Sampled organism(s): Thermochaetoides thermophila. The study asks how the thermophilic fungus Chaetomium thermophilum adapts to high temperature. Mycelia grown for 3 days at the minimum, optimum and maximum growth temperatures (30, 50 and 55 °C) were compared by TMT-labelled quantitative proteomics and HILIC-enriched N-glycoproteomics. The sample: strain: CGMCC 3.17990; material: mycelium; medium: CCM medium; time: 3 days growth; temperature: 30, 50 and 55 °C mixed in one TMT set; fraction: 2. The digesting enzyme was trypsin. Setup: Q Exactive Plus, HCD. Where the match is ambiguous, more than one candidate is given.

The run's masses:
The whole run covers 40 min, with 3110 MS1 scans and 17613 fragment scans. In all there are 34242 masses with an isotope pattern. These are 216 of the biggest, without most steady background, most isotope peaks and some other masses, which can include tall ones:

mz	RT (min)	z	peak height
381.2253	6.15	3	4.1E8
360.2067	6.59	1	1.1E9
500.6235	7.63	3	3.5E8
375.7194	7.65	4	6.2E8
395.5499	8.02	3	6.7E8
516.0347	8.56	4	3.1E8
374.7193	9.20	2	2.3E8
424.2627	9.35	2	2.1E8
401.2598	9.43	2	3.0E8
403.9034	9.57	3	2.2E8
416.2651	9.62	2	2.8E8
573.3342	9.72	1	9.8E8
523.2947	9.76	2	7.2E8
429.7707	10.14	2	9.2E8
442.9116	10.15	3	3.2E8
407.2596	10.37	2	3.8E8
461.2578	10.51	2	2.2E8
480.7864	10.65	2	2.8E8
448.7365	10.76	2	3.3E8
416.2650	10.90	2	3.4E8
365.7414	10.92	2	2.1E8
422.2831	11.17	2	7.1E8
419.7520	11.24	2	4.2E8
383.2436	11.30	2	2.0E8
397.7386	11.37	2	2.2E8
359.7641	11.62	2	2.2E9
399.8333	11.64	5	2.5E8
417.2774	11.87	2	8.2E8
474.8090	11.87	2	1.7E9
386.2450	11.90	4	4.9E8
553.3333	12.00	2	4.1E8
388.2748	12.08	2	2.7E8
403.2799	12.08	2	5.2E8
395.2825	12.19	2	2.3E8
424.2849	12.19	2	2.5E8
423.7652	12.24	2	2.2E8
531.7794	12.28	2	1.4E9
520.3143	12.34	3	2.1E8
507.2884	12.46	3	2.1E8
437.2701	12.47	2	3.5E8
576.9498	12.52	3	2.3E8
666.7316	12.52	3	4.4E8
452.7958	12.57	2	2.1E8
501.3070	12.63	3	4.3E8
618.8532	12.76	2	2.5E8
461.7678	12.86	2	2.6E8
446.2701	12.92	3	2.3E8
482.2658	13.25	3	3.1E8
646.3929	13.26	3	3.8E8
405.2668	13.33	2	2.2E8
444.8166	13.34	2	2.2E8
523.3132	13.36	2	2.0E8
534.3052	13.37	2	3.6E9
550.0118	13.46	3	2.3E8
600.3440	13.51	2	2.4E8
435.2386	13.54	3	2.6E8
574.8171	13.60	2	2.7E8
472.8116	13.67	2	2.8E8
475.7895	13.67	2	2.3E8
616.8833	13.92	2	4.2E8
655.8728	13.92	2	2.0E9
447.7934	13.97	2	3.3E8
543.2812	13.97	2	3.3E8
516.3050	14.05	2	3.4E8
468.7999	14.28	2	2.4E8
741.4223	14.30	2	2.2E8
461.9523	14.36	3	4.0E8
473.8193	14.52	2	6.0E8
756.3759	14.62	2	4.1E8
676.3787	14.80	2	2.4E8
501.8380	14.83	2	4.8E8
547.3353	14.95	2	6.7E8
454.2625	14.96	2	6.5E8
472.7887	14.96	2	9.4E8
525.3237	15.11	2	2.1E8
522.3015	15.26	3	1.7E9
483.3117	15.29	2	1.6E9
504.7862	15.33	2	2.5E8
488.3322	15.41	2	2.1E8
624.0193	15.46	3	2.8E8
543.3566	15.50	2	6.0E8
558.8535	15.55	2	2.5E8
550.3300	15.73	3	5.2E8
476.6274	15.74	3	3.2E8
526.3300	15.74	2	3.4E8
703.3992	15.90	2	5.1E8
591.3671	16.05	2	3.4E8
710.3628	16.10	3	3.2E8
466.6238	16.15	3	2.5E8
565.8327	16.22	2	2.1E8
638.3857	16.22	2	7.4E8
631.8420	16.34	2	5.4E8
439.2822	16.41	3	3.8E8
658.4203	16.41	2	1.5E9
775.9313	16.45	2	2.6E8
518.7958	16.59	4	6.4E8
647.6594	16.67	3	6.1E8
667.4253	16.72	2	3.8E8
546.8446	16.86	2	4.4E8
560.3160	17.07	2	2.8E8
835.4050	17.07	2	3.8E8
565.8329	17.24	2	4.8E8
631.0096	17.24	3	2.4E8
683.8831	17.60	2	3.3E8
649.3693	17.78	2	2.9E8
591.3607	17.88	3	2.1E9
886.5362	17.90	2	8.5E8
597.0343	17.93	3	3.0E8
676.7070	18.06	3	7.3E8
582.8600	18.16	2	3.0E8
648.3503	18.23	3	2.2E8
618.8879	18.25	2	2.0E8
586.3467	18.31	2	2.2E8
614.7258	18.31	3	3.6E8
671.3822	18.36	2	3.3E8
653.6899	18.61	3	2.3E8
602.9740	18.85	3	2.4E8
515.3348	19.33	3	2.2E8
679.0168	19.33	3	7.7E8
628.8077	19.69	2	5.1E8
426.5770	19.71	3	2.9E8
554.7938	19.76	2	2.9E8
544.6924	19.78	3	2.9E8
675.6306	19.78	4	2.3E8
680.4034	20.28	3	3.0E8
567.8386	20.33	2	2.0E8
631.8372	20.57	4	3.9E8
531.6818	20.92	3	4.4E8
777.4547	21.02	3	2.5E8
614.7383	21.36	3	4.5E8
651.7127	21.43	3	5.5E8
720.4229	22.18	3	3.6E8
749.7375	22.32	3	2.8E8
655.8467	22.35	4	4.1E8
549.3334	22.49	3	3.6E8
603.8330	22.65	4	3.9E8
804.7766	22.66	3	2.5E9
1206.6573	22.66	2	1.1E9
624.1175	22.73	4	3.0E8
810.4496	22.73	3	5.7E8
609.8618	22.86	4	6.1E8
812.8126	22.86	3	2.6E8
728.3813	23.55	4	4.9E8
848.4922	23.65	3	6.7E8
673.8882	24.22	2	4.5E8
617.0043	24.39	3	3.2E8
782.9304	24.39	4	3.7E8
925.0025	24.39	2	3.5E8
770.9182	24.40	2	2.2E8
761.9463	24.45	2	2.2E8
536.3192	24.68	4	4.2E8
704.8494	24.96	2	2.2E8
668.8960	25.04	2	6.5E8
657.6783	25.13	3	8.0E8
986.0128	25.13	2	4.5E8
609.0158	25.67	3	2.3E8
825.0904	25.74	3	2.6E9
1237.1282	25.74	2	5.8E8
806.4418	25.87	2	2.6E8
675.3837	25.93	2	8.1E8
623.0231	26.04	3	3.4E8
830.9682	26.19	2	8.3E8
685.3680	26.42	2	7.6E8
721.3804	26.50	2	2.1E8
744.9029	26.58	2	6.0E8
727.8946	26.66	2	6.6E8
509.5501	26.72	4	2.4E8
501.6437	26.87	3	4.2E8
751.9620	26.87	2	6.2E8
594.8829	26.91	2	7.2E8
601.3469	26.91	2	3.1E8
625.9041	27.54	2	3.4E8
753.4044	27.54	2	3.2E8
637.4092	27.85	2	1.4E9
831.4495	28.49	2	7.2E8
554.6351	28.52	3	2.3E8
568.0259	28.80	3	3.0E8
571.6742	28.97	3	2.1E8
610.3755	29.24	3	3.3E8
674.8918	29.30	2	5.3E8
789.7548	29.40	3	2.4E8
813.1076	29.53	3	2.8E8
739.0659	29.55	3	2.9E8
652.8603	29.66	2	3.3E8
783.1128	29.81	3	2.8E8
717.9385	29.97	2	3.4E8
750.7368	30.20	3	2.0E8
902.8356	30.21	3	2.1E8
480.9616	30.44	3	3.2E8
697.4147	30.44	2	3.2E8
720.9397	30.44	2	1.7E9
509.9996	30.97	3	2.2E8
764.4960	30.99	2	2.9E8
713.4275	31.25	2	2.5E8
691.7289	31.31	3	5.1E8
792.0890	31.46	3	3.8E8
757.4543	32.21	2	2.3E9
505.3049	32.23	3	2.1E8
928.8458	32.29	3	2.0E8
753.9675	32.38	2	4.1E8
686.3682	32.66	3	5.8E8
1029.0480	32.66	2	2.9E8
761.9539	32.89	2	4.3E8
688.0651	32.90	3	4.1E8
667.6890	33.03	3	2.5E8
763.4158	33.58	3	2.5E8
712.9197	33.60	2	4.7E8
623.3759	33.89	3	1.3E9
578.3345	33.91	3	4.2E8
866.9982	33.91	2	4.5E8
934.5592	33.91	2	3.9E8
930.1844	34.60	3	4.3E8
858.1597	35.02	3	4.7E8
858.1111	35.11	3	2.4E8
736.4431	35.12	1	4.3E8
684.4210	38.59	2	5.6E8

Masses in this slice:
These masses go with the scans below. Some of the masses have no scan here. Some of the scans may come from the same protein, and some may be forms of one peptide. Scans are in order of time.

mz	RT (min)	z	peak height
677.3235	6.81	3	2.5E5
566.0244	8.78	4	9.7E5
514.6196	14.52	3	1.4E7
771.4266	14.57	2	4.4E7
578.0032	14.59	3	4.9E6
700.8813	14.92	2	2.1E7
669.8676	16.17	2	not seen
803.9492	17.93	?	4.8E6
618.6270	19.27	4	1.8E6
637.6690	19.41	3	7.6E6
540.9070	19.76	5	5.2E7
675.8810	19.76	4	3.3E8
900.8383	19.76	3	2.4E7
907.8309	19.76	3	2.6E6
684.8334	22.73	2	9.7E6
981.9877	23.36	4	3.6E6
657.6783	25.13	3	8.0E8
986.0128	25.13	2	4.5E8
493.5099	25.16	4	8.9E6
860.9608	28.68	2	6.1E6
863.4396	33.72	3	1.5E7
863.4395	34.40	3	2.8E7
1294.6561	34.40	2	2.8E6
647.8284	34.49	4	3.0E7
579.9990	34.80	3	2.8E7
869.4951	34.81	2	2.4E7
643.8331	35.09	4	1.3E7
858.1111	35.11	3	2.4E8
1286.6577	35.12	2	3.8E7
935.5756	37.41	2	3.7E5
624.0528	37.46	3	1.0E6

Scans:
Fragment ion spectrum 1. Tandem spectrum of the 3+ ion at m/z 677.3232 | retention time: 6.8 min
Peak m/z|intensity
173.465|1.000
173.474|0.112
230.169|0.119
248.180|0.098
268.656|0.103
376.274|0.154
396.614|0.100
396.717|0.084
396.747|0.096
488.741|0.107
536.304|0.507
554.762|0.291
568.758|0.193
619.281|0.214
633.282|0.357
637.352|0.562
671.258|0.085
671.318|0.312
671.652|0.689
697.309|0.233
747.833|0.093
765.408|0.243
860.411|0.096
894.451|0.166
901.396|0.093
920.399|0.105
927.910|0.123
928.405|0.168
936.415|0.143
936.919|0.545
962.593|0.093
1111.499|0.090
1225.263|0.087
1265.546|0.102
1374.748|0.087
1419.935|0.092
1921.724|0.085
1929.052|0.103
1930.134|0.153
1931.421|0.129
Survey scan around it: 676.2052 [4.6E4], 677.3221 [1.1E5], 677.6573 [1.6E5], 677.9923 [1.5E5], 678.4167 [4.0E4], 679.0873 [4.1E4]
Peak identities: 376.274 y1 +K[TMT6plex] | 536.304 y2 +C[Carbamidomethyl] | 268.656 y2^2 | 637.352 y3 +T | 765.408 y4 +Q | 894.451 y5 +E | 1111.499 y7 +GC[Carbamidomethyl] | 488.741 b8^2 | 568.758 b9^2 +C[Carbamidomethyl] | 1265.546 b10 +E | 633.282 b10^2 | 697.309 b11^2 +Q | 747.833 b12^2 +T | 671.318 precursor-H2O^3 | 671.652 precursor-NH3^3 | 230.169 tag ion
First choice: [TMT6plex]-RAGSGC[Carbamidomethyl]TGC[Carbamidomethyl]EQTC[Carbamidomethyl]K[TMT6plex] (0.99)

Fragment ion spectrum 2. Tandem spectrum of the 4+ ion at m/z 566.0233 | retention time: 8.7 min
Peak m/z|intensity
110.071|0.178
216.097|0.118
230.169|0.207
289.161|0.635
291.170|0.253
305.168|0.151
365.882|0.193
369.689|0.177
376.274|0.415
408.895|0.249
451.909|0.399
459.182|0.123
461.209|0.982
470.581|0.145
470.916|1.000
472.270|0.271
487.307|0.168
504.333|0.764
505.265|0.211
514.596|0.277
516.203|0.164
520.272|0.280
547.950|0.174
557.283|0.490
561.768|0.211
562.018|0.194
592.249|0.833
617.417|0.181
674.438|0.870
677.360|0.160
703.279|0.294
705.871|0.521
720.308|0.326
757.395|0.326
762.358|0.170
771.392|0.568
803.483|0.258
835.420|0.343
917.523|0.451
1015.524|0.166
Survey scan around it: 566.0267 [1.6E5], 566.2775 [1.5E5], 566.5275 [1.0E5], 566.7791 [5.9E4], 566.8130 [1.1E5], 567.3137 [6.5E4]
Peak identities: 289.161 y3 +GGR | 461.209 y5 +GD | 592.249 y6 +M | 720.308 y7 +Q | 762.358 y12^2 | 472.270 b2 +[TMT6plex]-NQ | 305.168 b3^2 +H | 369.689 b4^2 +E | 365.882 b5^3 +K[TMT6plex] | 408.895 b6^3 +E | 677.360 b7^2 +E | 451.909 b7^3 | 705.871 b8^2 +G | 470.916 b8^3 | 771.392 b9^2 +M | 514.596 b9^3 | 835.420 b10^2 +Q | 557.283 b10^3 | 703.279 y7-NH3 | 561.768 precursor-NH3^4 | 487.307 internal EK[TMT6plex] | 110.071 Imm-H | 230.169 tag ion | 562.018 precursor-NH3^4 M+1
First choice: [TMT6plex]-NQHEK[TMT6plex]EEGMQMGDGGR (0.99)

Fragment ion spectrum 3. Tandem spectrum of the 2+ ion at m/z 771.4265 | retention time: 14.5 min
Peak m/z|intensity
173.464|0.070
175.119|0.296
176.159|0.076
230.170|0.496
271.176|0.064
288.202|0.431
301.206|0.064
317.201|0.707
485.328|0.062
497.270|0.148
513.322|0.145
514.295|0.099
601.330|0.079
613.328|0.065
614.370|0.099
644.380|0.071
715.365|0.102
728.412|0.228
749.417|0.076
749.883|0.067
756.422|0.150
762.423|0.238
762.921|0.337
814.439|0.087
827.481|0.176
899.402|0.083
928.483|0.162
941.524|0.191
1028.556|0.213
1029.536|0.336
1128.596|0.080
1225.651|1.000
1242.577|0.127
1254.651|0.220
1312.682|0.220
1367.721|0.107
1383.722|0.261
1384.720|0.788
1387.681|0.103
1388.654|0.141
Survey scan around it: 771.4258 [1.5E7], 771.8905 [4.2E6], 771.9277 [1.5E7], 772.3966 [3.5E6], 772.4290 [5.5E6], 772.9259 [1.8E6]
Peak identities: 175.119 y1 +R | 288.202 y2 +I | 514.295 y4 +PE | 601.330 y5 +S | 715.365 y6 +N | 814.439 y7 +V | 928.483 y8 +N | 1029.536 y9 +T | 1128.596 y10 +V | 1225.651 y11 +P | 613.328 y11^2 | 317.201 b1 +[TMT6plex]-S | 513.322 b3 +PV | 614.370 b4 +T | 728.412 b5 +N | 827.481 b6 +V | 941.524 b7 +N | 1028.556 b8 +S | 1254.651 b10 +PE | 271.176 y2-NH3 | 497.270 y4-NH3 | 485.328 a3 | 762.423 precursor-H2O^2 | 230.170 tag ion | 762.921 precursor-H2O^2 M+1
First choice: [TMT6plex]-SPVTNVNSPEIR (0.99)

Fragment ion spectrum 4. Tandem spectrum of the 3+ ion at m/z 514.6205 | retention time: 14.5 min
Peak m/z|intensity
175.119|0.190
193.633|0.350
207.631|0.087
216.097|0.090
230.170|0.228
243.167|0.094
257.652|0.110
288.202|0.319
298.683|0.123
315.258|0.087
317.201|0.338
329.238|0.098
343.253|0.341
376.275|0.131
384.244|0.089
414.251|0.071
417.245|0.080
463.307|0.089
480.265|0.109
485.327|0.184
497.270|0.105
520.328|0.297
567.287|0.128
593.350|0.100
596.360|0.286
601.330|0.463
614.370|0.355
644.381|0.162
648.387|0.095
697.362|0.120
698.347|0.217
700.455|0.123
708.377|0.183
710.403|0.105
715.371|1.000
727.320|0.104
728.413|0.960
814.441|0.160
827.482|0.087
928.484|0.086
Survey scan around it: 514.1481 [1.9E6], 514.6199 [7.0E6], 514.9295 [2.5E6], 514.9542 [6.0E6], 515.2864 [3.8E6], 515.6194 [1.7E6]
The same neutral mass as scan 3, at another charge and at about the same time. Recurring here: scan 3's b5, b6, y1, y2, y5, y6, y7 and y8.
Peak identities: 175.119 y1 +R | 288.202 y2 +I | 417.245 y3 +E | 257.652 y4^2 +P | 601.330 y5 +S | 715.371 y6 +N | 814.441 y7 +V | 928.484 y8 +N | 317.201 b1 +[TMT6plex]-S | 414.251 b2 +P | 614.370 b4 +VT | 728.413 b5 +N | 827.482 b6 +V | 497.270 y4-NH3 | 697.362 y6-H2O | 698.347 y6-NH3 | 596.360 b4-H2O | 710.403 b5-H2O | 485.327 a3 | 216.097 internal TN | 230.170 tag ion
First choice: [TMT6plex]-SPVTNVNSPEIR (0.99)

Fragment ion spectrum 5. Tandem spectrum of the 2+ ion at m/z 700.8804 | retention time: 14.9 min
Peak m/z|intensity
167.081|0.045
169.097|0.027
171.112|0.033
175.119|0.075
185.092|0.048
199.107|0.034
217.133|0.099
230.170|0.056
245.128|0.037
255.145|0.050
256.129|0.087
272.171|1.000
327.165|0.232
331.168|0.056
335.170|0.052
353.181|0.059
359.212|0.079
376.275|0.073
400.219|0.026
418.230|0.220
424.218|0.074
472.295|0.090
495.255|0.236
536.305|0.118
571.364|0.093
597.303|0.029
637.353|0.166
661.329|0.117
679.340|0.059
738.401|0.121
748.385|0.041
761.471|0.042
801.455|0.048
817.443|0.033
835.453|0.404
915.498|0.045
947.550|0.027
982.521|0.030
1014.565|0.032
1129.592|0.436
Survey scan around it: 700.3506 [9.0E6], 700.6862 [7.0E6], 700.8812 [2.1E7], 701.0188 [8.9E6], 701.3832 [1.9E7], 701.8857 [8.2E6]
Peak identities: 175.119 y1 +R | 272.171 y2 +P | 359.212 b1 +[TMT6plex]-E | 472.295 b2 +I | 571.364 b3 +V | 801.455 b5 +ET | 915.498 b7 +GG | 1014.565 b8 +V | 1129.592 b9 +D | 255.145 y2-NH3 | 230.170 tag ion
First choice: [TMT6plex]-EIVETGGVDPR (0.99)

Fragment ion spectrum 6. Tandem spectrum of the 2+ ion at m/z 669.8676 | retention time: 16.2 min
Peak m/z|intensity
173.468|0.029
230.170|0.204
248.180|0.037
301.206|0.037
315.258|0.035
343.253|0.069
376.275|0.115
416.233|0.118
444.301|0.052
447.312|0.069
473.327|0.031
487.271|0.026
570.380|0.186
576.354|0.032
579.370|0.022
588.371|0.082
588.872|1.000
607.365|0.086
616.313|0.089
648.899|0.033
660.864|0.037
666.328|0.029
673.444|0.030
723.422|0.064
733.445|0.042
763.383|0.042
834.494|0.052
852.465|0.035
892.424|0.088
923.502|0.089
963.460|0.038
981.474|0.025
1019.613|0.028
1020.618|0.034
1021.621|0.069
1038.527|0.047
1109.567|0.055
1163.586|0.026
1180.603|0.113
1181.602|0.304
Peak identities: 376.275 y1 +K[TMT6plex] | 447.312 y2 +A | 576.354 y3 +E | 723.422 y4 +F | 852.465 y5 +E | 923.502 y6 +A | 1038.527 y7 +D | 301.206 b1 +[TMT6plex]-A | 416.233 b2 +D | 487.271 b3 +A | 616.313 b4 +E | 763.383 b5 +F | 892.424 b6 +E | 963.460 b7 +A | 660.864 precursor-H2O^2 | 230.170 tag ion
First choice: [TMT6plex]-ADAEFEAK[TMT6plex] (0.99)

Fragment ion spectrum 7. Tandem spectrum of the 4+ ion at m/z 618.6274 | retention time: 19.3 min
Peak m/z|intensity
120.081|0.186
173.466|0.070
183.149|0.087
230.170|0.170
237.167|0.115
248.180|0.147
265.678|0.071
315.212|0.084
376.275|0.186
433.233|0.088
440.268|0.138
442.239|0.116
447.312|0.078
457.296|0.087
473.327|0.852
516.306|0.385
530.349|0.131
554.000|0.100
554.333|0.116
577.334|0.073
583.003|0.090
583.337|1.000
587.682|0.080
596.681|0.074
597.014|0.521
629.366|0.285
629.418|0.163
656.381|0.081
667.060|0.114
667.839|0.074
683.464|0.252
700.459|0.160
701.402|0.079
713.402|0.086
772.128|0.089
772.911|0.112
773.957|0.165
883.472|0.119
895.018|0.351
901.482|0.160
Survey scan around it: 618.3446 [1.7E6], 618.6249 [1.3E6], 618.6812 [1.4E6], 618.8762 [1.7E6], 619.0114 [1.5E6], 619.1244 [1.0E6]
Peak identities: 376.275 y1 +K[TMT6plex] | 473.327 y2 +P | 237.167 y2^2 | 683.464 y4 +PL | 440.268 b6^3 | 773.957 b8^2 +ID | 516.306 b8^3 | 554.000 b9^3 +L | 895.018 b10^2 +E | 597.014 b10^3 | 629.366 b11^3 +P | 667.060 b12^3 +L | 701.402 internal K[TMT6plex]DID | 230.170 tag ion | 554.333 b9^3 M+1
First choice: [TMT6plex]-K[TMT6plex]DSGK[TMT6plex]DIDLEPLPK[TMT6plex] (0.99)

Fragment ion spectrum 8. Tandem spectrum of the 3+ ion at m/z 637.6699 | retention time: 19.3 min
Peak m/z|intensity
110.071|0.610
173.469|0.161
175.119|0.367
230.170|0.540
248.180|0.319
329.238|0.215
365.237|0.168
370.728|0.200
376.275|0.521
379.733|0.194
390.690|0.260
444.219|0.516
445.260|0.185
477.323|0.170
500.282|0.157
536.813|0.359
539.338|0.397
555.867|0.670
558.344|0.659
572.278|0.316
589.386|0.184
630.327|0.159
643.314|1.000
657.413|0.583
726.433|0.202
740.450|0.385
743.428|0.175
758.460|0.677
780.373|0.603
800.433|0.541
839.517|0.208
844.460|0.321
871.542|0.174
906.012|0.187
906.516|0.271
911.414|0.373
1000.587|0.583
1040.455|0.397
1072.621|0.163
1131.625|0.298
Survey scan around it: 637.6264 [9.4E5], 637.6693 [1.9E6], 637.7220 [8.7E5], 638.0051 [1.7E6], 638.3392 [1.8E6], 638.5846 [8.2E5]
Peak identities: 175.119 y1 +R | 444.219 y4 +PGD | 572.278 y5 +Q | 643.314 y6 +A | 780.373 y7 +H | 390.690 y7^2 | 911.414 y8 +M | 1040.455 y9 +E | 445.260 b3 +[TMT6plex]-AGS | 558.344 b4 +I | 657.413 b5 +V | 758.460 b6 +T | 871.542 b7 +I | 1000.587 b8 +E | 1131.625 b9 +M | 740.450 b6-H2O | 110.071 Imm-H | 230.170 tag ion
First choice: [TMT6plex]-AGSIVTIEMHAQPGDR (0.99)

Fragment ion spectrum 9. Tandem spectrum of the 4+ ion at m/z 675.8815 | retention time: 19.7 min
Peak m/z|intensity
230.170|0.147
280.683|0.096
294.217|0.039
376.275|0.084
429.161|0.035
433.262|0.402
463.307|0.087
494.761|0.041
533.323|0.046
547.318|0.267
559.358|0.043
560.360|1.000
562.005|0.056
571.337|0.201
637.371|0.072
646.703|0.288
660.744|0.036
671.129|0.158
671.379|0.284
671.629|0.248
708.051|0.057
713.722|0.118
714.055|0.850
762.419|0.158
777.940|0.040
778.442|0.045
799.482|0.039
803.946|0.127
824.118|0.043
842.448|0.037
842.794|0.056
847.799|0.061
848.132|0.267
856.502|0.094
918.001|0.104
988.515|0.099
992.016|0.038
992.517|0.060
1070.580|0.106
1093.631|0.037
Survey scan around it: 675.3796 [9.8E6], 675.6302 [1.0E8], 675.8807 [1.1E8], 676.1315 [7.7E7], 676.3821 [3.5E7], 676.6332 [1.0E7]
Peak identities: 376.275 y1 +K[TMT6plex] | 463.307 y2 +S | 560.360 y3 +P | 280.683 y3^2 | 762.419 y5 +SD | 988.515 y7 +PE | 494.761 y7^2 | 803.946 y10^2 +FK[TMT6plex]N | 918.001 y12^2 +LD | 294.217 b1^2 +[TMT6plex]-K[TMT6plex] | 433.262 b3^2 +YD | 1093.631 b5 +LD | 547.318 b5^2 | 799.482 b7^2 +FK[TMT6plex] | 533.323 b7^3 | 856.502 b8^2 +N | 571.337 b8^3 | 646.703 b10^3 +PE | 1070.580 b12^2 +SD | 714.055 b12^3 | 671.129 precursor-H2O^4 | 671.379 precursor-NH3^4 | 429.161 internal PESD | 230.170 tag ion | 671.629 precursor-NH3^4 M+1
First choice: [TMT6plex]-K[TMT6plex]YDLDFK[TMT6plex]NPESDPSK[TMT6plex] as its M+1 isotope (0.99)

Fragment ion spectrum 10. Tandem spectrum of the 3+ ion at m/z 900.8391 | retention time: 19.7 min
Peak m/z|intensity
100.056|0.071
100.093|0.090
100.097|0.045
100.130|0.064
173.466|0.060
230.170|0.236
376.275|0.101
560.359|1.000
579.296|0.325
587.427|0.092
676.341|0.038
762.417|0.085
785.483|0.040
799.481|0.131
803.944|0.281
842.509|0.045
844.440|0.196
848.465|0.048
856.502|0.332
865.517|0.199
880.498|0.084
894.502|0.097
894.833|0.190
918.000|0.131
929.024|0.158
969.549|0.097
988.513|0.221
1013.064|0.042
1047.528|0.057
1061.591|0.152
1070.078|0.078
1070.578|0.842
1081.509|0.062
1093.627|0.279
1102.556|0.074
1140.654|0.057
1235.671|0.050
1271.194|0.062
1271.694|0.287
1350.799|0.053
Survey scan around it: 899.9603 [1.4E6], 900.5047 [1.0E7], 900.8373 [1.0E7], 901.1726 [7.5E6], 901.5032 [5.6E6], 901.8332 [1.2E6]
Peak identities: 376.275 y1 +K[TMT6plex] | 560.359 y3 +PS | 762.417 y5 +SD | 988.513 y7 +PE | 1102.556 y8 +N | 803.944 y10^2 +FK[TMT6plex] | 918.000 y12^2 +LD | 587.427 b1 +[TMT6plex]-K[TMT6plex] | 865.517 b3 +YD | 1093.627 b5 +LD | 799.481 b7^2 +FK[TMT6plex] | 856.502 b8^2 +N | 969.549 b10^2 +PE | 1013.064 b11^2 +S | 1070.578 b12^2 +D | 894.502 precursor-H2O^3 | 894.833 precursor-NH3^3 | 230.170 tag ion
First choice: [TMT6plex]-K[TMT6plex]YDLDFK[TMT6plex]NPESDPSK[TMT6plex] as its M+1 isotope (0.99)

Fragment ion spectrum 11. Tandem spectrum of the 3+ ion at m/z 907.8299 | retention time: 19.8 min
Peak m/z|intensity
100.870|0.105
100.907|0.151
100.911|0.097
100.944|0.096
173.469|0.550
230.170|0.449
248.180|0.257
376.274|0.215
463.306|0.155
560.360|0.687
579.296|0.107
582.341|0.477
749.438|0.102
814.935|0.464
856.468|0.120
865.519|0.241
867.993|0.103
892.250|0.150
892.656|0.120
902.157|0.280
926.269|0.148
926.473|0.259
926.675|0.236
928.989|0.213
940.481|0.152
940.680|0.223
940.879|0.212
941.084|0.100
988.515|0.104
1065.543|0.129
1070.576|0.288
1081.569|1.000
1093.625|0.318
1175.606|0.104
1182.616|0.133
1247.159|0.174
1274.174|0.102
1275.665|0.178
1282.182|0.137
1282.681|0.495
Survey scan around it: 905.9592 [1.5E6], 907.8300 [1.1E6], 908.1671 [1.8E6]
Peak identities: 376.274 y1 +K[TMT6plex] | 463.306 y2 +S | 560.360 y3 +P | 814.935 y10^2 | 928.989 y12^2 +LD | 865.519 b3 +[TMT6plex]-K[TMT6plex]YD | 1093.625 b5 +LD | 1081.569 b12^2 | 902.157 precursor-NH3^3 | 230.170 tag ion
First choice: [TMT6plex]-K[TMT6plex]YDLDFK[TMT6plex]NPESDPSK[TMT6plex] with a sodium ion in place of a proton (+21.982 Da) (unlocalised) (0.40)

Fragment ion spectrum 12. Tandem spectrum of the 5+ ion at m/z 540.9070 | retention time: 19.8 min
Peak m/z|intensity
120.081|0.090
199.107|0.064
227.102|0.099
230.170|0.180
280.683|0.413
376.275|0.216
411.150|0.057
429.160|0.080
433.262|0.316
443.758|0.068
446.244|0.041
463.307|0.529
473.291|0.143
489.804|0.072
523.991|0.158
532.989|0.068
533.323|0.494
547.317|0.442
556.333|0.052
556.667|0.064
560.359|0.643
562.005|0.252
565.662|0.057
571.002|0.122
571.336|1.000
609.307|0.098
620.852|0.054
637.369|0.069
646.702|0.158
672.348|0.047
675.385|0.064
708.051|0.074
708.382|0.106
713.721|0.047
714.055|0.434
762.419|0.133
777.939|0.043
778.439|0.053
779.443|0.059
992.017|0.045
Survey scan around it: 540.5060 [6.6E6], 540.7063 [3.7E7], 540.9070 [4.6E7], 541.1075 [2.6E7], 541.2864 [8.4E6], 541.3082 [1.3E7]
Peak identities: 376.275 y1 +K[TMT6plex] | 463.307 y2 +S | 560.359 y3 +P | 280.683 y3^2 | 675.385 y4 +D | 762.419 y5 +S | 433.262 b3^2 +[TMT6plex]-K[TMT6plex]YD | 489.804 b4^2 +L | 547.317 b5^2 +D | 620.852 b6^2 +F | 533.323 b7^3 +K[TMT6plex] | 571.336 b8^3 +N | 646.702 b10^3 +PE | 714.055 b12^3 +SD | 199.107 internal PE-CO | 227.102 internal PE | 429.160 internal PESD | 120.081 Imm-F | 230.170 tag ion
First choice: [TMT6plex]-K[TMT6plex]YDLDFK[TMT6plex]NPESDPSK[TMT6plex] as its M+1 isotope (0.99)

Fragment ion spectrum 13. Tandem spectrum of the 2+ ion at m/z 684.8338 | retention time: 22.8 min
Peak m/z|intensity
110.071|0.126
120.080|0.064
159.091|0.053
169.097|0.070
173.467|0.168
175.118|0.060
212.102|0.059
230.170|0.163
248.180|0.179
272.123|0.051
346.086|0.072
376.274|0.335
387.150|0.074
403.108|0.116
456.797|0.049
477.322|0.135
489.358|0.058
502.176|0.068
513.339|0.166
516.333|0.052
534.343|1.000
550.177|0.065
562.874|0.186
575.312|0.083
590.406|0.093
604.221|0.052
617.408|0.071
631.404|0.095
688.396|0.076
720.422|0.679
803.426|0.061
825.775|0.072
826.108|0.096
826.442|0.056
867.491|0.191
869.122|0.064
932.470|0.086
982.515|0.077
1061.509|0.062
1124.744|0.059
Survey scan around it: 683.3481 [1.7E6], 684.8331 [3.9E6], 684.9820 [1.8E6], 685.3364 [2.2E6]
Peak identities: 376.274 y1 +K[TMT6plex] | 477.322 y2 +T | 534.343 y3 +G | 720.422 y4 +W | 867.491 y5 +F | 982.515 y6 +D | 272.123 b3 +VGD | 387.150 b4 +D | 502.176 b5 +D | 516.333 y3-H2O | 346.086 internal DDD | 403.108 internal GDDD | 120.080 Imm-F | 159.091 Imm-W | 230.170 tag ion
First choice: VGDDDFWGTK[TMT6plex] (0.99)

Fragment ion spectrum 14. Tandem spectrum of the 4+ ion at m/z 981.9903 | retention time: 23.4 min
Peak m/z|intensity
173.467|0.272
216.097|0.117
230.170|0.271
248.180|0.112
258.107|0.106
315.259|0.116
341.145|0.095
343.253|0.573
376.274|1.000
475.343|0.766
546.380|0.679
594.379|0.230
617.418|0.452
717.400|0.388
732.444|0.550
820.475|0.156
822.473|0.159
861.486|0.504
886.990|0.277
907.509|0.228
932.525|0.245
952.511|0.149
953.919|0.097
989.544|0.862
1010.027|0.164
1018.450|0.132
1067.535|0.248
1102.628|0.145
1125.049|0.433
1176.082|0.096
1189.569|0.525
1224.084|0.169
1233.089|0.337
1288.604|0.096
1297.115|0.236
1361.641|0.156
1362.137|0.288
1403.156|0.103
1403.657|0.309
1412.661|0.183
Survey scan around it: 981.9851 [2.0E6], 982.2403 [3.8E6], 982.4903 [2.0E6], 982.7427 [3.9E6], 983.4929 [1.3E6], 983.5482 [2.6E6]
Peak identities: 376.274 y1 +K[TMT6plex] | 475.343 y2 +V | 546.380 y3 +A | 617.418 y4 +A | 732.444 y5 +D | 861.486 y6 +E | 932.525 y7 +A | 989.544 y8 +G | 1102.628 y9 +L | 343.253 b1 +[TMT6plex]-L | 594.379 b4 +PPG | 820.475 b6 +PE | 907.509 b7 +S | 717.400 b12^2 | 822.473 b14^2 +PL | 886.990 b15^2 +E | 952.511 b16^2 +M | 1010.027 b17^2 +D | 1067.535 b18^2 +D | 1125.049 b19^2 +D | 1189.569 b20^2 +E | 1233.089 b21^2 +S | 1297.115 b22^2 +Q | 1361.641 b23^2 +E | 1224.084 b21-H2O^2 | 1288.604 b22-NH3^2 | 1403.156 b24-H2O^2 | 1403.657 b24-NH3^2 | 315.259 a1 | 216.097 internal SQ | 258.107 internal QE | 230.170 tag ion | 1362.137 b23^2 M+1
First choice: [TMT6plex]-LPPGPESPTTARPLEMDDDESQETLGAEDAAVK[TMT6plex] (0.99)

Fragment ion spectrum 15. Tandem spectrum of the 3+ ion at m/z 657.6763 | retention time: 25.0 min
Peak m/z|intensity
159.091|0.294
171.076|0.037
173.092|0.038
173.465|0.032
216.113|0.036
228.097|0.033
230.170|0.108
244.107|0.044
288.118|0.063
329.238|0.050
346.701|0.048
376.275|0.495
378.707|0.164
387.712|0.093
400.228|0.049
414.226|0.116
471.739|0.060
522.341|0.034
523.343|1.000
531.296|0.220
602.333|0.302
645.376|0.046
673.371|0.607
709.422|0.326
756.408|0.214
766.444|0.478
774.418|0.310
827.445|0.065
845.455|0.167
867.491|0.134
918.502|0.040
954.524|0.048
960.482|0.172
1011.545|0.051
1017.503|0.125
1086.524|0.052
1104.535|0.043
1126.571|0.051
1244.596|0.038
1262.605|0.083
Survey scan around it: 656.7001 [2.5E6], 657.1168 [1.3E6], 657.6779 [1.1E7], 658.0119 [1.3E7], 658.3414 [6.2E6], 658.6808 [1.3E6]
Peak identities: 376.275 y1 +K[TMT6plex] | 523.343 y2 +F | 709.422 y3 +W | 766.444 y4 +G | 867.491 y5 +T | 954.524 y6 +S | 1011.545 y7 +G | 1126.571 y8 +D | 329.238 b1 +[TMT6plex]-V | 531.296 b3 +SD | 602.333 b4 +A | 673.371 b5 +A | 774.418 b6 +T | 845.455 b7 +A | 960.482 b8 +D | 1017.503 b9 +G | 1104.535 b10 +S | 1262.605 b12 +TG | 346.701 y3-NH3^2 | 756.408 b6-H2O | 827.445 b7-H2O | 1086.524 b10-H2O | 1244.596 b12-H2O | 645.376 a5 | 173.092 internal AT | 216.113 internal GW-CO | 244.107 internal GW | 288.118 internal TAD | 159.091 Imm-W | 230.170 tag ion
First choice: [TMT6plex]-VSDAATADGSTGWFK[TMT6plex] (0.99)

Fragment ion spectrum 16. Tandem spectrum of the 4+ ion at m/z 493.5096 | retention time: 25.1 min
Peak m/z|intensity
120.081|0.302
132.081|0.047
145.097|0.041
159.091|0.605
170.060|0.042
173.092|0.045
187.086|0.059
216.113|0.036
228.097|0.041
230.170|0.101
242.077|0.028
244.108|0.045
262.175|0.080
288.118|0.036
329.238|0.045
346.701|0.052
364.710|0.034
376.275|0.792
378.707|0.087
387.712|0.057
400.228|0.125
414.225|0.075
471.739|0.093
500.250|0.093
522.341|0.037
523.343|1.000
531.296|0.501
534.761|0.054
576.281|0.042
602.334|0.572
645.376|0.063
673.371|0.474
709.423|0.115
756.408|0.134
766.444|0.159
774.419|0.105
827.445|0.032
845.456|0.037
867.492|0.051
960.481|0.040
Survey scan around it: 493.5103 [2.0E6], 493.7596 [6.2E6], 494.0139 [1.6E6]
The same neutral mass as scan 15, at another charge and at about the same time. The peaks in common include that scan's b6, b7, b8, y1, y2, y3, y4 and y5.
Peak identities: 376.275 y1 +K[TMT6plex] | 523.343 y2 +F | 262.175 y2^2 | 709.423 y3 +W | 766.444 y4 +G | 867.492 y5 +T | 329.238 b1 +[TMT6plex]-V | 531.296 b3 +SD | 602.334 b4 +A | 673.371 b5 +A | 774.419 b6 +T | 845.456 b7 +A | 960.481 b8 +D | 346.701 y3-NH3^2 | 756.408 b6-H2O | 827.445 b7-H2O | 645.376 a5 | 145.097 internal AT-CO | 173.092 internal AT | 216.113 internal GW-CO | 244.108 internal GW | 288.118 internal TAD | 120.081 Imm-F | 159.091 Imm-W | 230.170 tag ion
First choice: [TMT6plex]-VSDAATADGSTGWFK[TMT6plex] (0.99)

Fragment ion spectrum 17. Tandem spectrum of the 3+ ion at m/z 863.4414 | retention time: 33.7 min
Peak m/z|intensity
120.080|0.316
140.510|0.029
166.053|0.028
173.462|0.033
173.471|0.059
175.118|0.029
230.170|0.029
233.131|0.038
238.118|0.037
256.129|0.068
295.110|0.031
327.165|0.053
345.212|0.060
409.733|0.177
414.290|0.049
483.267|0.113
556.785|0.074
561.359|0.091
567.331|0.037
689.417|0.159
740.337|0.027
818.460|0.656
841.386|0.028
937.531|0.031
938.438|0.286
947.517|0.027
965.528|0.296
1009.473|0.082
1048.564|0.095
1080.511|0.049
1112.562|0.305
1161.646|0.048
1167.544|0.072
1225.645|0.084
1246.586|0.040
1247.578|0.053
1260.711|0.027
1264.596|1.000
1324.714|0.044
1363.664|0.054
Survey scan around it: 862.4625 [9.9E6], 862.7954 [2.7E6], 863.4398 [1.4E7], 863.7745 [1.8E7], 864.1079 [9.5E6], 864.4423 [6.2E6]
Peak identities: 175.118 y1 +R | 740.337 y6 | 841.386 y7 +T | 938.438 y8 +P | 1009.473 y9 +A | 1080.511 y10 +A | 1167.544 y11 +S | 1264.596 y12 +P | 1363.664 y13 +V | 414.290 b2 +[TMT6plex]-LA | 561.359 b3 +F | 689.417 b4 +Q | 818.460 b5 +E | 965.528 b6 +F | 1112.562 b7 +M[Oxidation] | 1225.645 b8 +I | 1324.714 b9 +V | 1246.586 y12-H2O | 1247.578 y12-NH3 | 947.517 b6-H2O | 1048.564 b7-CH4SO | 1161.646 b8-CH4SO | 1260.711 b9-CH4SO | 937.531 a6 | 238.118 internal PSA-H2O | 256.129 internal PSA | 295.110 internal FM[Oxidation] | 327.165 internal PSAA | 120.080 Imm-F | 230.170 tag ion
First choice: [TMT6plex]-LAFQEFM[Oxidation]IVPSAAPTFSEAMR (0.99)

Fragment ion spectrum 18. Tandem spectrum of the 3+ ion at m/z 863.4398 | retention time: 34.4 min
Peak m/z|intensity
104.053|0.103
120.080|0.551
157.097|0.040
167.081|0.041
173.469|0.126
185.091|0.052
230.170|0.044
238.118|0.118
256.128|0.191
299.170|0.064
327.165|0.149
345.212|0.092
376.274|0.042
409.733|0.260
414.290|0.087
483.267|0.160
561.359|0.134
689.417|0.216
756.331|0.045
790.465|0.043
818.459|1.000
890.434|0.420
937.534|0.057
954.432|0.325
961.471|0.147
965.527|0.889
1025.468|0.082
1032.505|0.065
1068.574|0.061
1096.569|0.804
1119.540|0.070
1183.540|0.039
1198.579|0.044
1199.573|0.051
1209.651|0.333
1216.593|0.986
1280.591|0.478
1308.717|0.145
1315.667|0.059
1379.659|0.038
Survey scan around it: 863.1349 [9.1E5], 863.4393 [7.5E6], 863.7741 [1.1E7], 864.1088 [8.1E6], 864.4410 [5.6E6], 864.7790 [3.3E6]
The same precursor as scan 17. A modification may sit on another residue here, which would move the fragments between the two sites. The peaks in common include that scan's b2, b3, b4, b5 and b6.
Peak identities: 756.331 y6 | 954.432 y8 +PT | 1025.468 y9 +A | 1183.540 y11 +SA | 1280.591 y12 +P | 1379.659 y13 +V | 414.290 b2 +[TMT6plex]-LA | 561.359 b3 +F | 689.417 b4 +Q | 818.459 b5 +E | 965.527 b6 +F | 1096.569 b7 +M | 1209.651 b8 +I | 1308.717 b9 +V | 890.434 y8-CH4SO | 961.471 y9-CH4SO | 1032.505 y10-CH4SO | 1119.540 y11-CH4SO | 1216.593 y12-CH4SO | 1315.667 y13-CH4SO | 790.465 a5 | 937.534 a6 | 1068.574 a7 | 157.097 internal PS-CO | 167.081 internal PS-H2O | 185.091 internal PS | 238.118 internal PSA-H2O | 256.128 internal PSA | 327.165 internal PSAA | 104.053 Imm-M | 120.080 Imm-F | 230.170 tag ion
First choice: [TMT6plex]-LAFQEFMIVPSAAPTFSEAM[Oxidation]R (0.99)

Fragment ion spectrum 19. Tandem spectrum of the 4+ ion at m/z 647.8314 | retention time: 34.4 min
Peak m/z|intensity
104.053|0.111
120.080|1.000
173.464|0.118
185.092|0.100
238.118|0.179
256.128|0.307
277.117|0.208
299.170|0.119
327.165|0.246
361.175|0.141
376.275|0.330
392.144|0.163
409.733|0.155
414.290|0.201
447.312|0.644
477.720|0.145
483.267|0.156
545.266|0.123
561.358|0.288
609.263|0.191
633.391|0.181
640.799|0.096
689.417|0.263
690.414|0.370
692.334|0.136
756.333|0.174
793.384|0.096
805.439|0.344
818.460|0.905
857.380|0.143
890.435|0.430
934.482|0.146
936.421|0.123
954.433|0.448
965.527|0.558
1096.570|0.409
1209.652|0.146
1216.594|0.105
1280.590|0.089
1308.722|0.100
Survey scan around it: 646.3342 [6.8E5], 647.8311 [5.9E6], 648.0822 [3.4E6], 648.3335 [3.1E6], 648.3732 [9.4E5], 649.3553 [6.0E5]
The same neutral mass as scan 18, in a different charge state and at about the same time. The peaks in common include scan 18's b5, b6, b7, b8, b9, y6, y8 and y12.
Peak identities: 609.263 y5 | 756.333 y6 +F | 857.380 y7 +T | 954.433 y8 +P | 477.720 y8^2 | 1280.590 y12 | 640.799 y12^2 | 414.290 b2 +[TMT6plex]-LA | 561.358 b3 +F | 689.417 b4 +Q | 818.460 b5 +E | 965.527 b6 +F | 1096.570 b7 +M | 1209.652 b8 +I | 1308.722 b9 +V | 545.266 y5-CH4SO | 692.334 y6-CH4SO | 793.384 y7-CH4SO | 890.435 y8-CH4SO | 936.421 y8-H2O | 1216.594 y12-CH4SO | 185.092 internal PS | 238.118 internal PSA-H2O | 256.128 internal PSA | 277.117 internal EF | 327.165 internal PSAA | 104.053 Imm-M | 120.080 Imm-F
First choice: [TMT6plex]-LAFQEFMIVPSAAPTFSEAM[Oxidation]R (0.99)

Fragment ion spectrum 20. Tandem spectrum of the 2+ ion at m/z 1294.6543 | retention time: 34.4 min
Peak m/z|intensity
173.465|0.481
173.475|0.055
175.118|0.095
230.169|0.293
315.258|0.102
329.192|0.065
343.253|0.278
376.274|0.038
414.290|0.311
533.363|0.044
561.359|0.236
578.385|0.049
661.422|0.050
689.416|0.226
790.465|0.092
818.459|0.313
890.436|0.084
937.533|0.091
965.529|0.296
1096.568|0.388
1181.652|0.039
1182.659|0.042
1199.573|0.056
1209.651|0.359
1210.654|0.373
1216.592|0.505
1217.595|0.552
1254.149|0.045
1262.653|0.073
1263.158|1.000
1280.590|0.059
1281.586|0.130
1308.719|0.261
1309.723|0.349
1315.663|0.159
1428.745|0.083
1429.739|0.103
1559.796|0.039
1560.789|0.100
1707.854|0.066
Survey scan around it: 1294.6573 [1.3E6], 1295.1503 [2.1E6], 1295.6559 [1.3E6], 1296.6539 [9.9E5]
The same neutral mass as scan 19, in a different charge state and at about the same time. The peaks in common include scan 19's b3, b4, b5, b6, b7, b8, b9 and y12.
Peak identities: 175.118 y1 +R | 1280.590 y12 | 343.253 b1 +[TMT6plex]-L | 414.290 b2 +A | 561.359 b3 +F | 689.416 b4 +Q | 818.459 b5 +E | 965.529 b6 +F | 1096.568 b7 +M | 1209.651 b8 +I | 1308.719 b9 +V | 329.192 y3-CH4SO | 890.436 y8-CH4SO | 1216.592 y12-CH4SO | 1315.663 y13-CH4SO | 1428.745 y14-CH4SO | 315.258 a1 | 533.363 a3 | 661.422 a4 | 790.465 a5 | 937.533 a6 | 1181.652 a8 | 1262.653 precursor-CH4SO^2 | 230.169 tag ion | 1182.659 a8 M+1 | 1210.654 b8 M+1 | 1217.595 y12-CH4SO M+1 | 1309.723 b9 M+1 | 1429.739 y14-CH4SO M+1
First choice: [TMT6plex]-LAFQEFMIVPSAAPTFSEAM[Oxidation]R (0.99)

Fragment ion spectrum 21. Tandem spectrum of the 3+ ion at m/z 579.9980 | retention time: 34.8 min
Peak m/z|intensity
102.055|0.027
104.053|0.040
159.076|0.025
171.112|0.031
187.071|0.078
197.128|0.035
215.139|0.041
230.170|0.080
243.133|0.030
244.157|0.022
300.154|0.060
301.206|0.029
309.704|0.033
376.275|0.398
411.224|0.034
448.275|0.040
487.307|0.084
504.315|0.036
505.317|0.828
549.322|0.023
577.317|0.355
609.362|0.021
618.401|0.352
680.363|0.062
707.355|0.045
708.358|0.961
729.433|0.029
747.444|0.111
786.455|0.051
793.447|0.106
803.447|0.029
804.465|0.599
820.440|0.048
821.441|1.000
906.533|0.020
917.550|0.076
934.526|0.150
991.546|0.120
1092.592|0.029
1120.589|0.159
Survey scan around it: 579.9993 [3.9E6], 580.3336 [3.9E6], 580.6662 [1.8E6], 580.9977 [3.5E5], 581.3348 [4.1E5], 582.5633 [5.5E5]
Peak identities: 376.275 y1 +K[TMT6plex] | 505.317 y2 +E | 618.401 y3 +I | 309.704 y3^2 | 747.444 y4 +E | 804.465 y5 +G | 917.550 y6 +I | 301.206 b1 +[TMT6plex]-A | 448.275 b2 +F | 577.317 b3 +E | 708.358 b4 +M | 821.441 b5 +L | 934.526 b6 +I | 991.546 b7 +G | 1120.589 b8 +E | 487.307 y2-H2O | 244.157 y2-H2O^2 | 729.433 y4-H2O | 786.455 y5-H2O | 549.322 a3 | 680.363 a4 | 793.447 a5 | 906.533 a6 | 1092.592 a8 | 159.076 internal GE-CO | 171.112 internal IG | 187.071 internal GE | 215.139 internal EI-CO | 243.133 internal EI | 300.154 internal IGE | 102.055 Imm-E | 104.053 Imm-M | 230.170 tag ion
First choice: [TMT6plex]-AFEMLIGEIEK[TMT6plex] (0.99)

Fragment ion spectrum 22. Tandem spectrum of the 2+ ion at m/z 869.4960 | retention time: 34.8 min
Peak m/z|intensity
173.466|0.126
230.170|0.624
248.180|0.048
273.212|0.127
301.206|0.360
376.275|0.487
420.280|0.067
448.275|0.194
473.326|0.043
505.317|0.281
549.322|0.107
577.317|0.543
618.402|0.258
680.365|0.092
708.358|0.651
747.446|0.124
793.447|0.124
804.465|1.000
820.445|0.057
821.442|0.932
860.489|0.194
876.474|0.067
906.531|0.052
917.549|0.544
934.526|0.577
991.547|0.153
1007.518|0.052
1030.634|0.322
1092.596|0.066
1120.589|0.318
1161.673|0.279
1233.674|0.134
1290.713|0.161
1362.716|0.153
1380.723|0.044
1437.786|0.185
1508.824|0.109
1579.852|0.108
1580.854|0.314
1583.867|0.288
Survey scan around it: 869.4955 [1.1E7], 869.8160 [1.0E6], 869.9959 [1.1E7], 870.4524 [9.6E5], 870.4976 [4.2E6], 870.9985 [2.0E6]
Same neutral mass as scan 21, at another charge and at about the same time. Shared peaks include scan 21's b7, b8, y1, y2, y3, y4, y5 and y6.
Peak identities: 376.275 y1 +K[TMT6plex] | 505.317 y2 +E | 618.402 y3 +I | 747.446 y4 +E | 804.465 y5 +G | 917.549 y6 +I | 1030.634 y7 +L | 1161.673 y8 +M | 1290.713 y9 +E | 1437.786 y10 +F | 301.206 b1 +[TMT6plex]-A | 448.275 b2 +F | 577.317 b3 +E | 708.358 b4 +M | 821.442 b5 +L | 934.526 b6 +I | 991.547 b7 +G | 1120.589 b8 +E | 1233.674 b9 +I | 1362.716 b10 +E | 273.212 a1 | 420.280 a2 | 549.322 a3 | 680.365 a4 | 793.447 a5 | 906.531 a6 | 1092.596 a8 | 860.489 precursor-H2O^2 | 230.170 tag ion
First choice: [TMT6plex]-AFEMLIGEIEK[TMT6plex] (0.99)

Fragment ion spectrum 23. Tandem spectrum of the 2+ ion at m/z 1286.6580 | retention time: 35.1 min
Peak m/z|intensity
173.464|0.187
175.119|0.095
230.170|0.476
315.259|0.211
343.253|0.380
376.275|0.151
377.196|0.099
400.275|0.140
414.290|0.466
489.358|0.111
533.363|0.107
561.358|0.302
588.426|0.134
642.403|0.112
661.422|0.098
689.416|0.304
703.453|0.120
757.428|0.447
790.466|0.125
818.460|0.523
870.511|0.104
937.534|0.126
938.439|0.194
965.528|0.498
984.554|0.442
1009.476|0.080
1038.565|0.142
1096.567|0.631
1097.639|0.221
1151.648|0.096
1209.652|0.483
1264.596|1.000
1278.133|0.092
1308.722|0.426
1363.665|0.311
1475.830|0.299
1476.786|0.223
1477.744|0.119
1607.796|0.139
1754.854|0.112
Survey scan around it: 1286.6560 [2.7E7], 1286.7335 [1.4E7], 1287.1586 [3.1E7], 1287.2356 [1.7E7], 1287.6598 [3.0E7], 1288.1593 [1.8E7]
Relative to scan 20, the neutral mass is about 15.99 Da lighter. The peaks in common include scan 20's b3, b4, b5, b6, b7, b8, b9 and y1. Shifted by that mass: that scan's y12 to 1264.596.
Peak identities: 175.119 y1 +R | 377.196 y3 +AM | 938.439 y8 | 1009.476 y9 +A | 1264.596 y12 +PSA | 1363.665 y13 +V | 1607.796 y15 +MI | 1754.854 y16 +F | 343.253 b1 +[TMT6plex]-L | 414.290 b2 +A | 561.358 b3 +F | 689.416 b4 +Q | 818.460 b5 +E | 965.528 b6 +F | 1096.567 b7 +M | 1209.652 b8 +I | 1308.722 b9 +V | 315.259 a1 | 533.363 a3 | 661.422 a4 | 790.466 a5 | 937.534 a6 | 230.170 tag ion
First choice: [TMT6plex]-LAFQEFMIVPSAAPTFSEAMR (0.99)
Probably mixed in: [TMT6plex]-GILEDLNLPAGVIYGDDVLK[TMT6plex], 2+, precursor 1286.74. Ions: 376.275 y1 | 400.275 b2 | 489.358 y2 | 588.426 y3 | 642.403 b4 | 703.453 y4 | 757.428 b5 | 870.511 b6 | 984.554 b7 | 1038.565 y7 | 1097.639 b8 | 1151.648 y8 | 1475.830 y12

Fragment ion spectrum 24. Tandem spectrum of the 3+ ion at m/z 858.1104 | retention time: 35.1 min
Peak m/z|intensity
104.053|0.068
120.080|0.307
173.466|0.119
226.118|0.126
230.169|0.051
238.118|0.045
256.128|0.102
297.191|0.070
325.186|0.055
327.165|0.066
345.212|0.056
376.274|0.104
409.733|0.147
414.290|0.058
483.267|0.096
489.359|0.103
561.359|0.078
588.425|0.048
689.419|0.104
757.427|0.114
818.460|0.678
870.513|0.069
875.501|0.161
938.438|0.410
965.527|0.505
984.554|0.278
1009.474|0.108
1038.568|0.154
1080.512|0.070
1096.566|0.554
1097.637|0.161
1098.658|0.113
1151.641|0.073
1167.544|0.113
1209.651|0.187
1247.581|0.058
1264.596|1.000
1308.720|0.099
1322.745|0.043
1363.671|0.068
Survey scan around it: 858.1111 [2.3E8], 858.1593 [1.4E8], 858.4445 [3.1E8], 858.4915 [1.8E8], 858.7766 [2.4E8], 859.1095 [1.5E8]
Same neutral mass as scan 23, in a different charge state and at about the same time. Shared peaks include scan 23's b6, b7, b8, b9, y8, y9, y12 and y13.
Peak identities: 938.438 y8 | 1009.474 y9 +A | 1080.512 y10 +A | 1167.544 y11 +S | 1264.596 y12 +P | 1363.671 y13 +V | 414.290 b2 +[TMT6plex]-LA | 561.359 b3 +F | 689.419 b4 +Q | 818.460 b5 +E | 965.527 b6 +F | 1096.566 b7 +M | 1209.651 b8 +I | 1308.720 b9 +V | 1247.581 y12-NH3 | 238.118 internal PSA-H2O | 256.128 internal PSA | 327.165 internal PSAA | 104.053 Imm-M | 120.080 Imm-F | 230.169 tag ion
First choice: [TMT6plex]-LAFQEFMIVPSAAPTFSEAMR (0.99)
Probably mixed in: [TMT6plex]-GILEDLNLPAGVIYGDDVLK[TMT6plex], 3+, precursor 858.16. Ions: 376.274 y1 | 489.359 y2 | 588.425 y3 | 757.427 b5 | 870.513 b6 | 875.501 y6 | 984.554 b7 | 1038.568 y7 | 1097.637 b8 | 1151.641 y8 | 1322.745 b11

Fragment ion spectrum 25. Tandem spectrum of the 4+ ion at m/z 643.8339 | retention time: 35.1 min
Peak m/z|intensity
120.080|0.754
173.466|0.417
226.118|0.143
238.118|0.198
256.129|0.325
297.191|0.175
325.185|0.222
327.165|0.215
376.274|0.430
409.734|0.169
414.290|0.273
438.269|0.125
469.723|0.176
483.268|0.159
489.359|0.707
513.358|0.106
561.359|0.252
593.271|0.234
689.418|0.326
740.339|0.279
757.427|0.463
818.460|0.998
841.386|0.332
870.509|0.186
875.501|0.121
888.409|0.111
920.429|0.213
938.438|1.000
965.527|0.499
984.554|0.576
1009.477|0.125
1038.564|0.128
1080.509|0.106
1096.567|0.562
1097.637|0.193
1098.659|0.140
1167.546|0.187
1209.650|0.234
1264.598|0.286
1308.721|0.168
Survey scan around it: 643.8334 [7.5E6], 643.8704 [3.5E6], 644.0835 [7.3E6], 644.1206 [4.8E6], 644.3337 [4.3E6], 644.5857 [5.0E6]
The same neutral mass as scan 24, in a different charge state and at about the same time. Shared peaks include scan 24's b7, b8, b9, y8, y9, y10, y11 and y12.
Peak identities: 593.271 y5 | 740.339 y6 +F | 841.386 y7 +T | 938.438 y8 +P | 469.723 y8^2 | 1009.477 y9 +A | 1080.509 y10 +A | 1167.546 y11 +S | 1264.598 y12 +P | 414.290 b2 +[TMT6plex]-LA | 561.359 b3 +F | 689.418 b4 +Q | 818.460 b5 +E | 965.527 b6 +F | 1096.567 b7 +M | 1209.650 b8 +I | 1308.721 b9 +V | 920.429 y8-H2O | 238.118 internal PSA-H2O | 256.129 internal PSA | 327.165 internal PSAA | 120.080 Imm-F
First choice: [TMT6plex]-LAFQEFMIVPSAAPTFSEAMR (0.99)
Probably mixed in: [TMT6plex]-GILEDLNLPAGVIYGDDVLK[TMT6plex], 4+, precursor 643.87. Ions: 376.274 y1 | 489.359 y2 | 513.358 b3 | 757.427 b5 | 870.509 b6 | 875.501 y6 | 984.554 b7 | 1038.564 y7 | 1097.637 b8

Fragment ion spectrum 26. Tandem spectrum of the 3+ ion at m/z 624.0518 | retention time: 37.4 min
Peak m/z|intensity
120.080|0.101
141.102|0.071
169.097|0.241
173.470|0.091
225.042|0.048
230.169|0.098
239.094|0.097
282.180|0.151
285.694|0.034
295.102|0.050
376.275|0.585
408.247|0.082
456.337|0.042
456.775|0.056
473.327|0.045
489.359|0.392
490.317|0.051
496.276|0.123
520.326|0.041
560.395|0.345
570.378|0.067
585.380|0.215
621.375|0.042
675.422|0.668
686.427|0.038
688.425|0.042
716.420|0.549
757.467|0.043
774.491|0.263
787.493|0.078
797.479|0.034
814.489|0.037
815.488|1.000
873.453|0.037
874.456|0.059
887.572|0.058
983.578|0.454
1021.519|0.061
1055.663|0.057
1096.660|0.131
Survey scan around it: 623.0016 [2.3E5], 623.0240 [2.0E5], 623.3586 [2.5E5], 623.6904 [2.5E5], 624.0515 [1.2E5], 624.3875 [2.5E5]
Peak identities: 376.275 y1 +K[TMT6plex] | 489.359 y2 +I | 560.395 y3 +A | 675.422 y4 +D | 774.491 y5 +V | 887.572 y6 +L | 1055.663 y8 +PA | 456.337 b2 +[TMT6plex]-LL | 585.380 b3 +E | 716.420 b4 +M | 815.488 b5 +V | 983.578 b7 +PA | 1096.660 b8 +L | 757.467 y5-NH3 | 797.479 b5-H2O | 688.425 a4 | 787.493 a5 | 141.102 internal PA-CO | 169.097 internal PA | 282.180 internal PAL | 496.276 internal PALVD | 230.169 tag ion
First choice: [TMT6plex]-LLEMVPALVDAIK[TMT6plex] (0.99)

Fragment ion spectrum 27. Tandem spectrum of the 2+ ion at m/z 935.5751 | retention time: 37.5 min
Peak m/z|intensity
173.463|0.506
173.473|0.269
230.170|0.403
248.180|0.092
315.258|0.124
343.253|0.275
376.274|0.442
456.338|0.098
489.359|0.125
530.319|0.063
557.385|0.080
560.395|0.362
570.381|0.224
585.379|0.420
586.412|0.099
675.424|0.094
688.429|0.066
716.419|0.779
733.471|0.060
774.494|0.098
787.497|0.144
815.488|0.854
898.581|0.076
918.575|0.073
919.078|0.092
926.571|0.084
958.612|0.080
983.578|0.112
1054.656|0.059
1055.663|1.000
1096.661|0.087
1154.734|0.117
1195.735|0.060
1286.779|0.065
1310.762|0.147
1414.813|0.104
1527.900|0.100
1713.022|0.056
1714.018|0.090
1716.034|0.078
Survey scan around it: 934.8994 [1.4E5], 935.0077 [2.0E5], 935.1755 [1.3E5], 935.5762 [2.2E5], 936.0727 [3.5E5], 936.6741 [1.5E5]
The same neutral mass as scan 26, at another charge and at about the same time. The peaks in common include scan 26's b7, b8, y1, y2, y3, y4, y5 and y8.
Peak identities: 376.274 y1 +K[TMT6plex] | 489.359 y2 +I | 560.395 y3 +A | 675.424 y4 +D | 774.494 y5 +V | 958.612 y7 +AL | 1055.663 y8 +P | 1154.734 y9 +V | 1414.813 y11 +EM | 1527.900 y12 +L | 343.253 b1 +[TMT6plex]-L | 456.338 b2 +L | 585.379 b3 +E | 716.419 b4 +M | 815.488 b5 +V | 983.578 b7 +PA | 1096.661 b8 +L | 1195.735 b9 +V | 1310.762 b10 +D | 315.258 a1 | 557.385 a3 | 688.429 a4 | 787.497 a5 | 926.571 precursor-H2O^2 | 230.170 tag ion
First choice: [TMT6plex]-LLEMVPALVDAIK[TMT6plex] (0.99)

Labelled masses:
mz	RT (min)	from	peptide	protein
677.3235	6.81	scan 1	[TMT6plex]-RAGSGC[Carbamidomethyl]TGC[Carbamidomethyl]EQTC[Carbamidomethyl]K[TMT6plex]	lytic cellulose monooxygenase (C4-dehydrogenating) (G0S408)
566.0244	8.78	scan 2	[TMT6plex]-NQHEK[TMT6plex]EEGMQMGDGGR	Cyclin dependent-like protein (G0RZD3)
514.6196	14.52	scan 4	[TMT6plex]-SPVTNVNSPEIR	lytic cellulose monooxygenase (C4-dehydrogenating) (G0S408)
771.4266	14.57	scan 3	[TMT6plex]-SPVTNVNSPEIR	lytic cellulose monooxygenase (C4-dehydrogenating) (G0S408)
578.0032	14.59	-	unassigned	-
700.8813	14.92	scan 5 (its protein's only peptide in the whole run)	[TMT6plex]-EIVETGGVDPR	Maintenance of telomere capping protein 1 (G0SI47) (rests on one peptide)
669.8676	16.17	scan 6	[TMT6plex]-ADAEFEAK[TMT6plex]	BTB domain-containing protein (G0SD17)
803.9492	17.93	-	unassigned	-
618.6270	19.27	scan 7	[TMT6plex]-K[TMT6plex]DSGK[TMT6plex]DIDLEPLPK[TMT6plex]	BTB domain-containing protein (G0SD17)
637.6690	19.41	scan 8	[TMT6plex]-AGSIVTIEMHAQPGDR	lytic cellulose monooxygenase (C4-dehydrogenating) (G0S408)
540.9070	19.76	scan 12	[TMT6plex]-K[TMT6plex]YDLDFK[TMT6plex]NPESDPSK[TMT6plex] as its M+1 isotope	Enolase (G0SGR6)
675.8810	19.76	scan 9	[TMT6plex]-K[TMT6plex]YDLDFK[TMT6plex]NPESDPSK[TMT6plex] as its M+1 isotope	Enolase (G0SGR6)
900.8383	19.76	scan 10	[TMT6plex]-K[TMT6plex]YDLDFK[TMT6plex]NPESDPSK[TMT6plex] as its M+1 isotope	Enolase (G0SGR6)
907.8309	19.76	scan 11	[TMT6plex]-K[TMT6plex]YDLDFK[TMT6plex]NPESDPSK[TMT6plex] plus a sodium ion in place of a proton (+21.982 Da), site not determined (only a guess)	Enolase (G0SGR6), if the peptide is right
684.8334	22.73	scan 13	VGDDDFWGTK[TMT6plex]	lytic cellulose monooxygenase (C4-dehydrogenating) (G0S408)
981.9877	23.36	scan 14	[TMT6plex]-LPPGPESPTTARPLEMDDDESQETLGAEDAAVK[TMT6plex]	Cyclin dependent-like protein (G0RZD3)
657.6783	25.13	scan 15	[TMT6plex]-VSDAATADGSTGWFK[TMT6plex]	lytic cellulose monooxygenase (C4-dehydrogenating) (G0S408)
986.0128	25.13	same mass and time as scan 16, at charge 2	[TMT6plex]-VSDAATADGSTGWFK[TMT6plex]	lytic cellulose monooxygenase (C4-dehydrogenating) (G0S408)
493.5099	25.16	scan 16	[TMT6plex]-VSDAATADGSTGWFK[TMT6plex]	lytic cellulose monooxygenase (C4-dehydrogenating) (G0S408)
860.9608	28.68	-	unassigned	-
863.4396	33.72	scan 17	[TMT6plex]-LAFQEFM[Oxidation]IVPSAAPTFSEAMR	Enolase (G0SGR6)
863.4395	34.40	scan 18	[TMT6plex]-LAFQEFMIVPSAAPTFSEAM[Oxidation]R	Enolase (G0SGR6)
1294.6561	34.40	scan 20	[TMT6plex]-LAFQEFMIVPSAAPTFSEAM[Oxidation]R	Enolase (G0SGR6)
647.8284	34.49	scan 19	[TMT6plex]-LAFQEFMIVPSAAPTFSEAM[Oxidation]R	Enolase (G0SGR6)
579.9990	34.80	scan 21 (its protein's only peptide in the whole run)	[TMT6plex]-AFEMLIGEIEK[TMT6plex]	Putative GTP-binding protein (G0S7G1) (rests on one peptide)
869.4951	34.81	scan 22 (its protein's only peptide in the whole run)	[TMT6plex]-AFEMLIGEIEK[TMT6plex]	Putative GTP-binding protein (G0S7G1) (rests on one peptide)
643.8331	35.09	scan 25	[TMT6plex]-LAFQEFMIVPSAAPTFSEAMR	Enolase (G0SGR6)
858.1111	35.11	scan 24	[TMT6plex]-LAFQEFMIVPSAAPTFSEAMR	Enolase (G0SGR6)
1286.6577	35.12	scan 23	[TMT6plex]-LAFQEFMIVPSAAPTFSEAMR	Enolase (G0SGR6)
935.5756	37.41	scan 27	[TMT6plex]-LLEMVPALVDAIK[TMT6plex]	Cyclin dependent-like protein (G0RZD3)
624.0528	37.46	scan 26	[TMT6plex]-LLEMVPALVDAIK[TMT6plex]	Cyclin dependent-like protein (G0RZD3)

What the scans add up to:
- Scans 1, 3, 4, 8, 13, 15 and 16: 5 peptides of lytic cellulose monooxygenase (C4-dehydrogenating) (CTHT_0022130, G0S408, Chaetomium thermophilum). These scans cover residues 45-56, 72-87, 109-123, 137-146 and 247-260 of its 322 residues.
- Scans 2, 14, 26 and 27: 3 peptides of Cyclin dependent-like protein (CTHT_0002560, G0RZD3, Chaetomium thermophilum). These scans cover residues 7-39, 1470-1485 and 1514-1526 of its 1576 residues.
- Scans 6 and 7: 2 peptides of BTB domain-containing protein (CTHT_0050450, G0SD17, Chaetomium thermophilum). These scans cover residues 755-762 and 785-798 of its 1169 residues.
- Scans 9, 10, 12, 17, 18, 19, 20, 23, 24 and 25: 2 peptides of Enolase (CTHT_0067300, G0SGR6, Chaetomium thermophilum). These scans cover residues 164-184 and 259-273 of its 438 residues. Scan 11 may belong here too.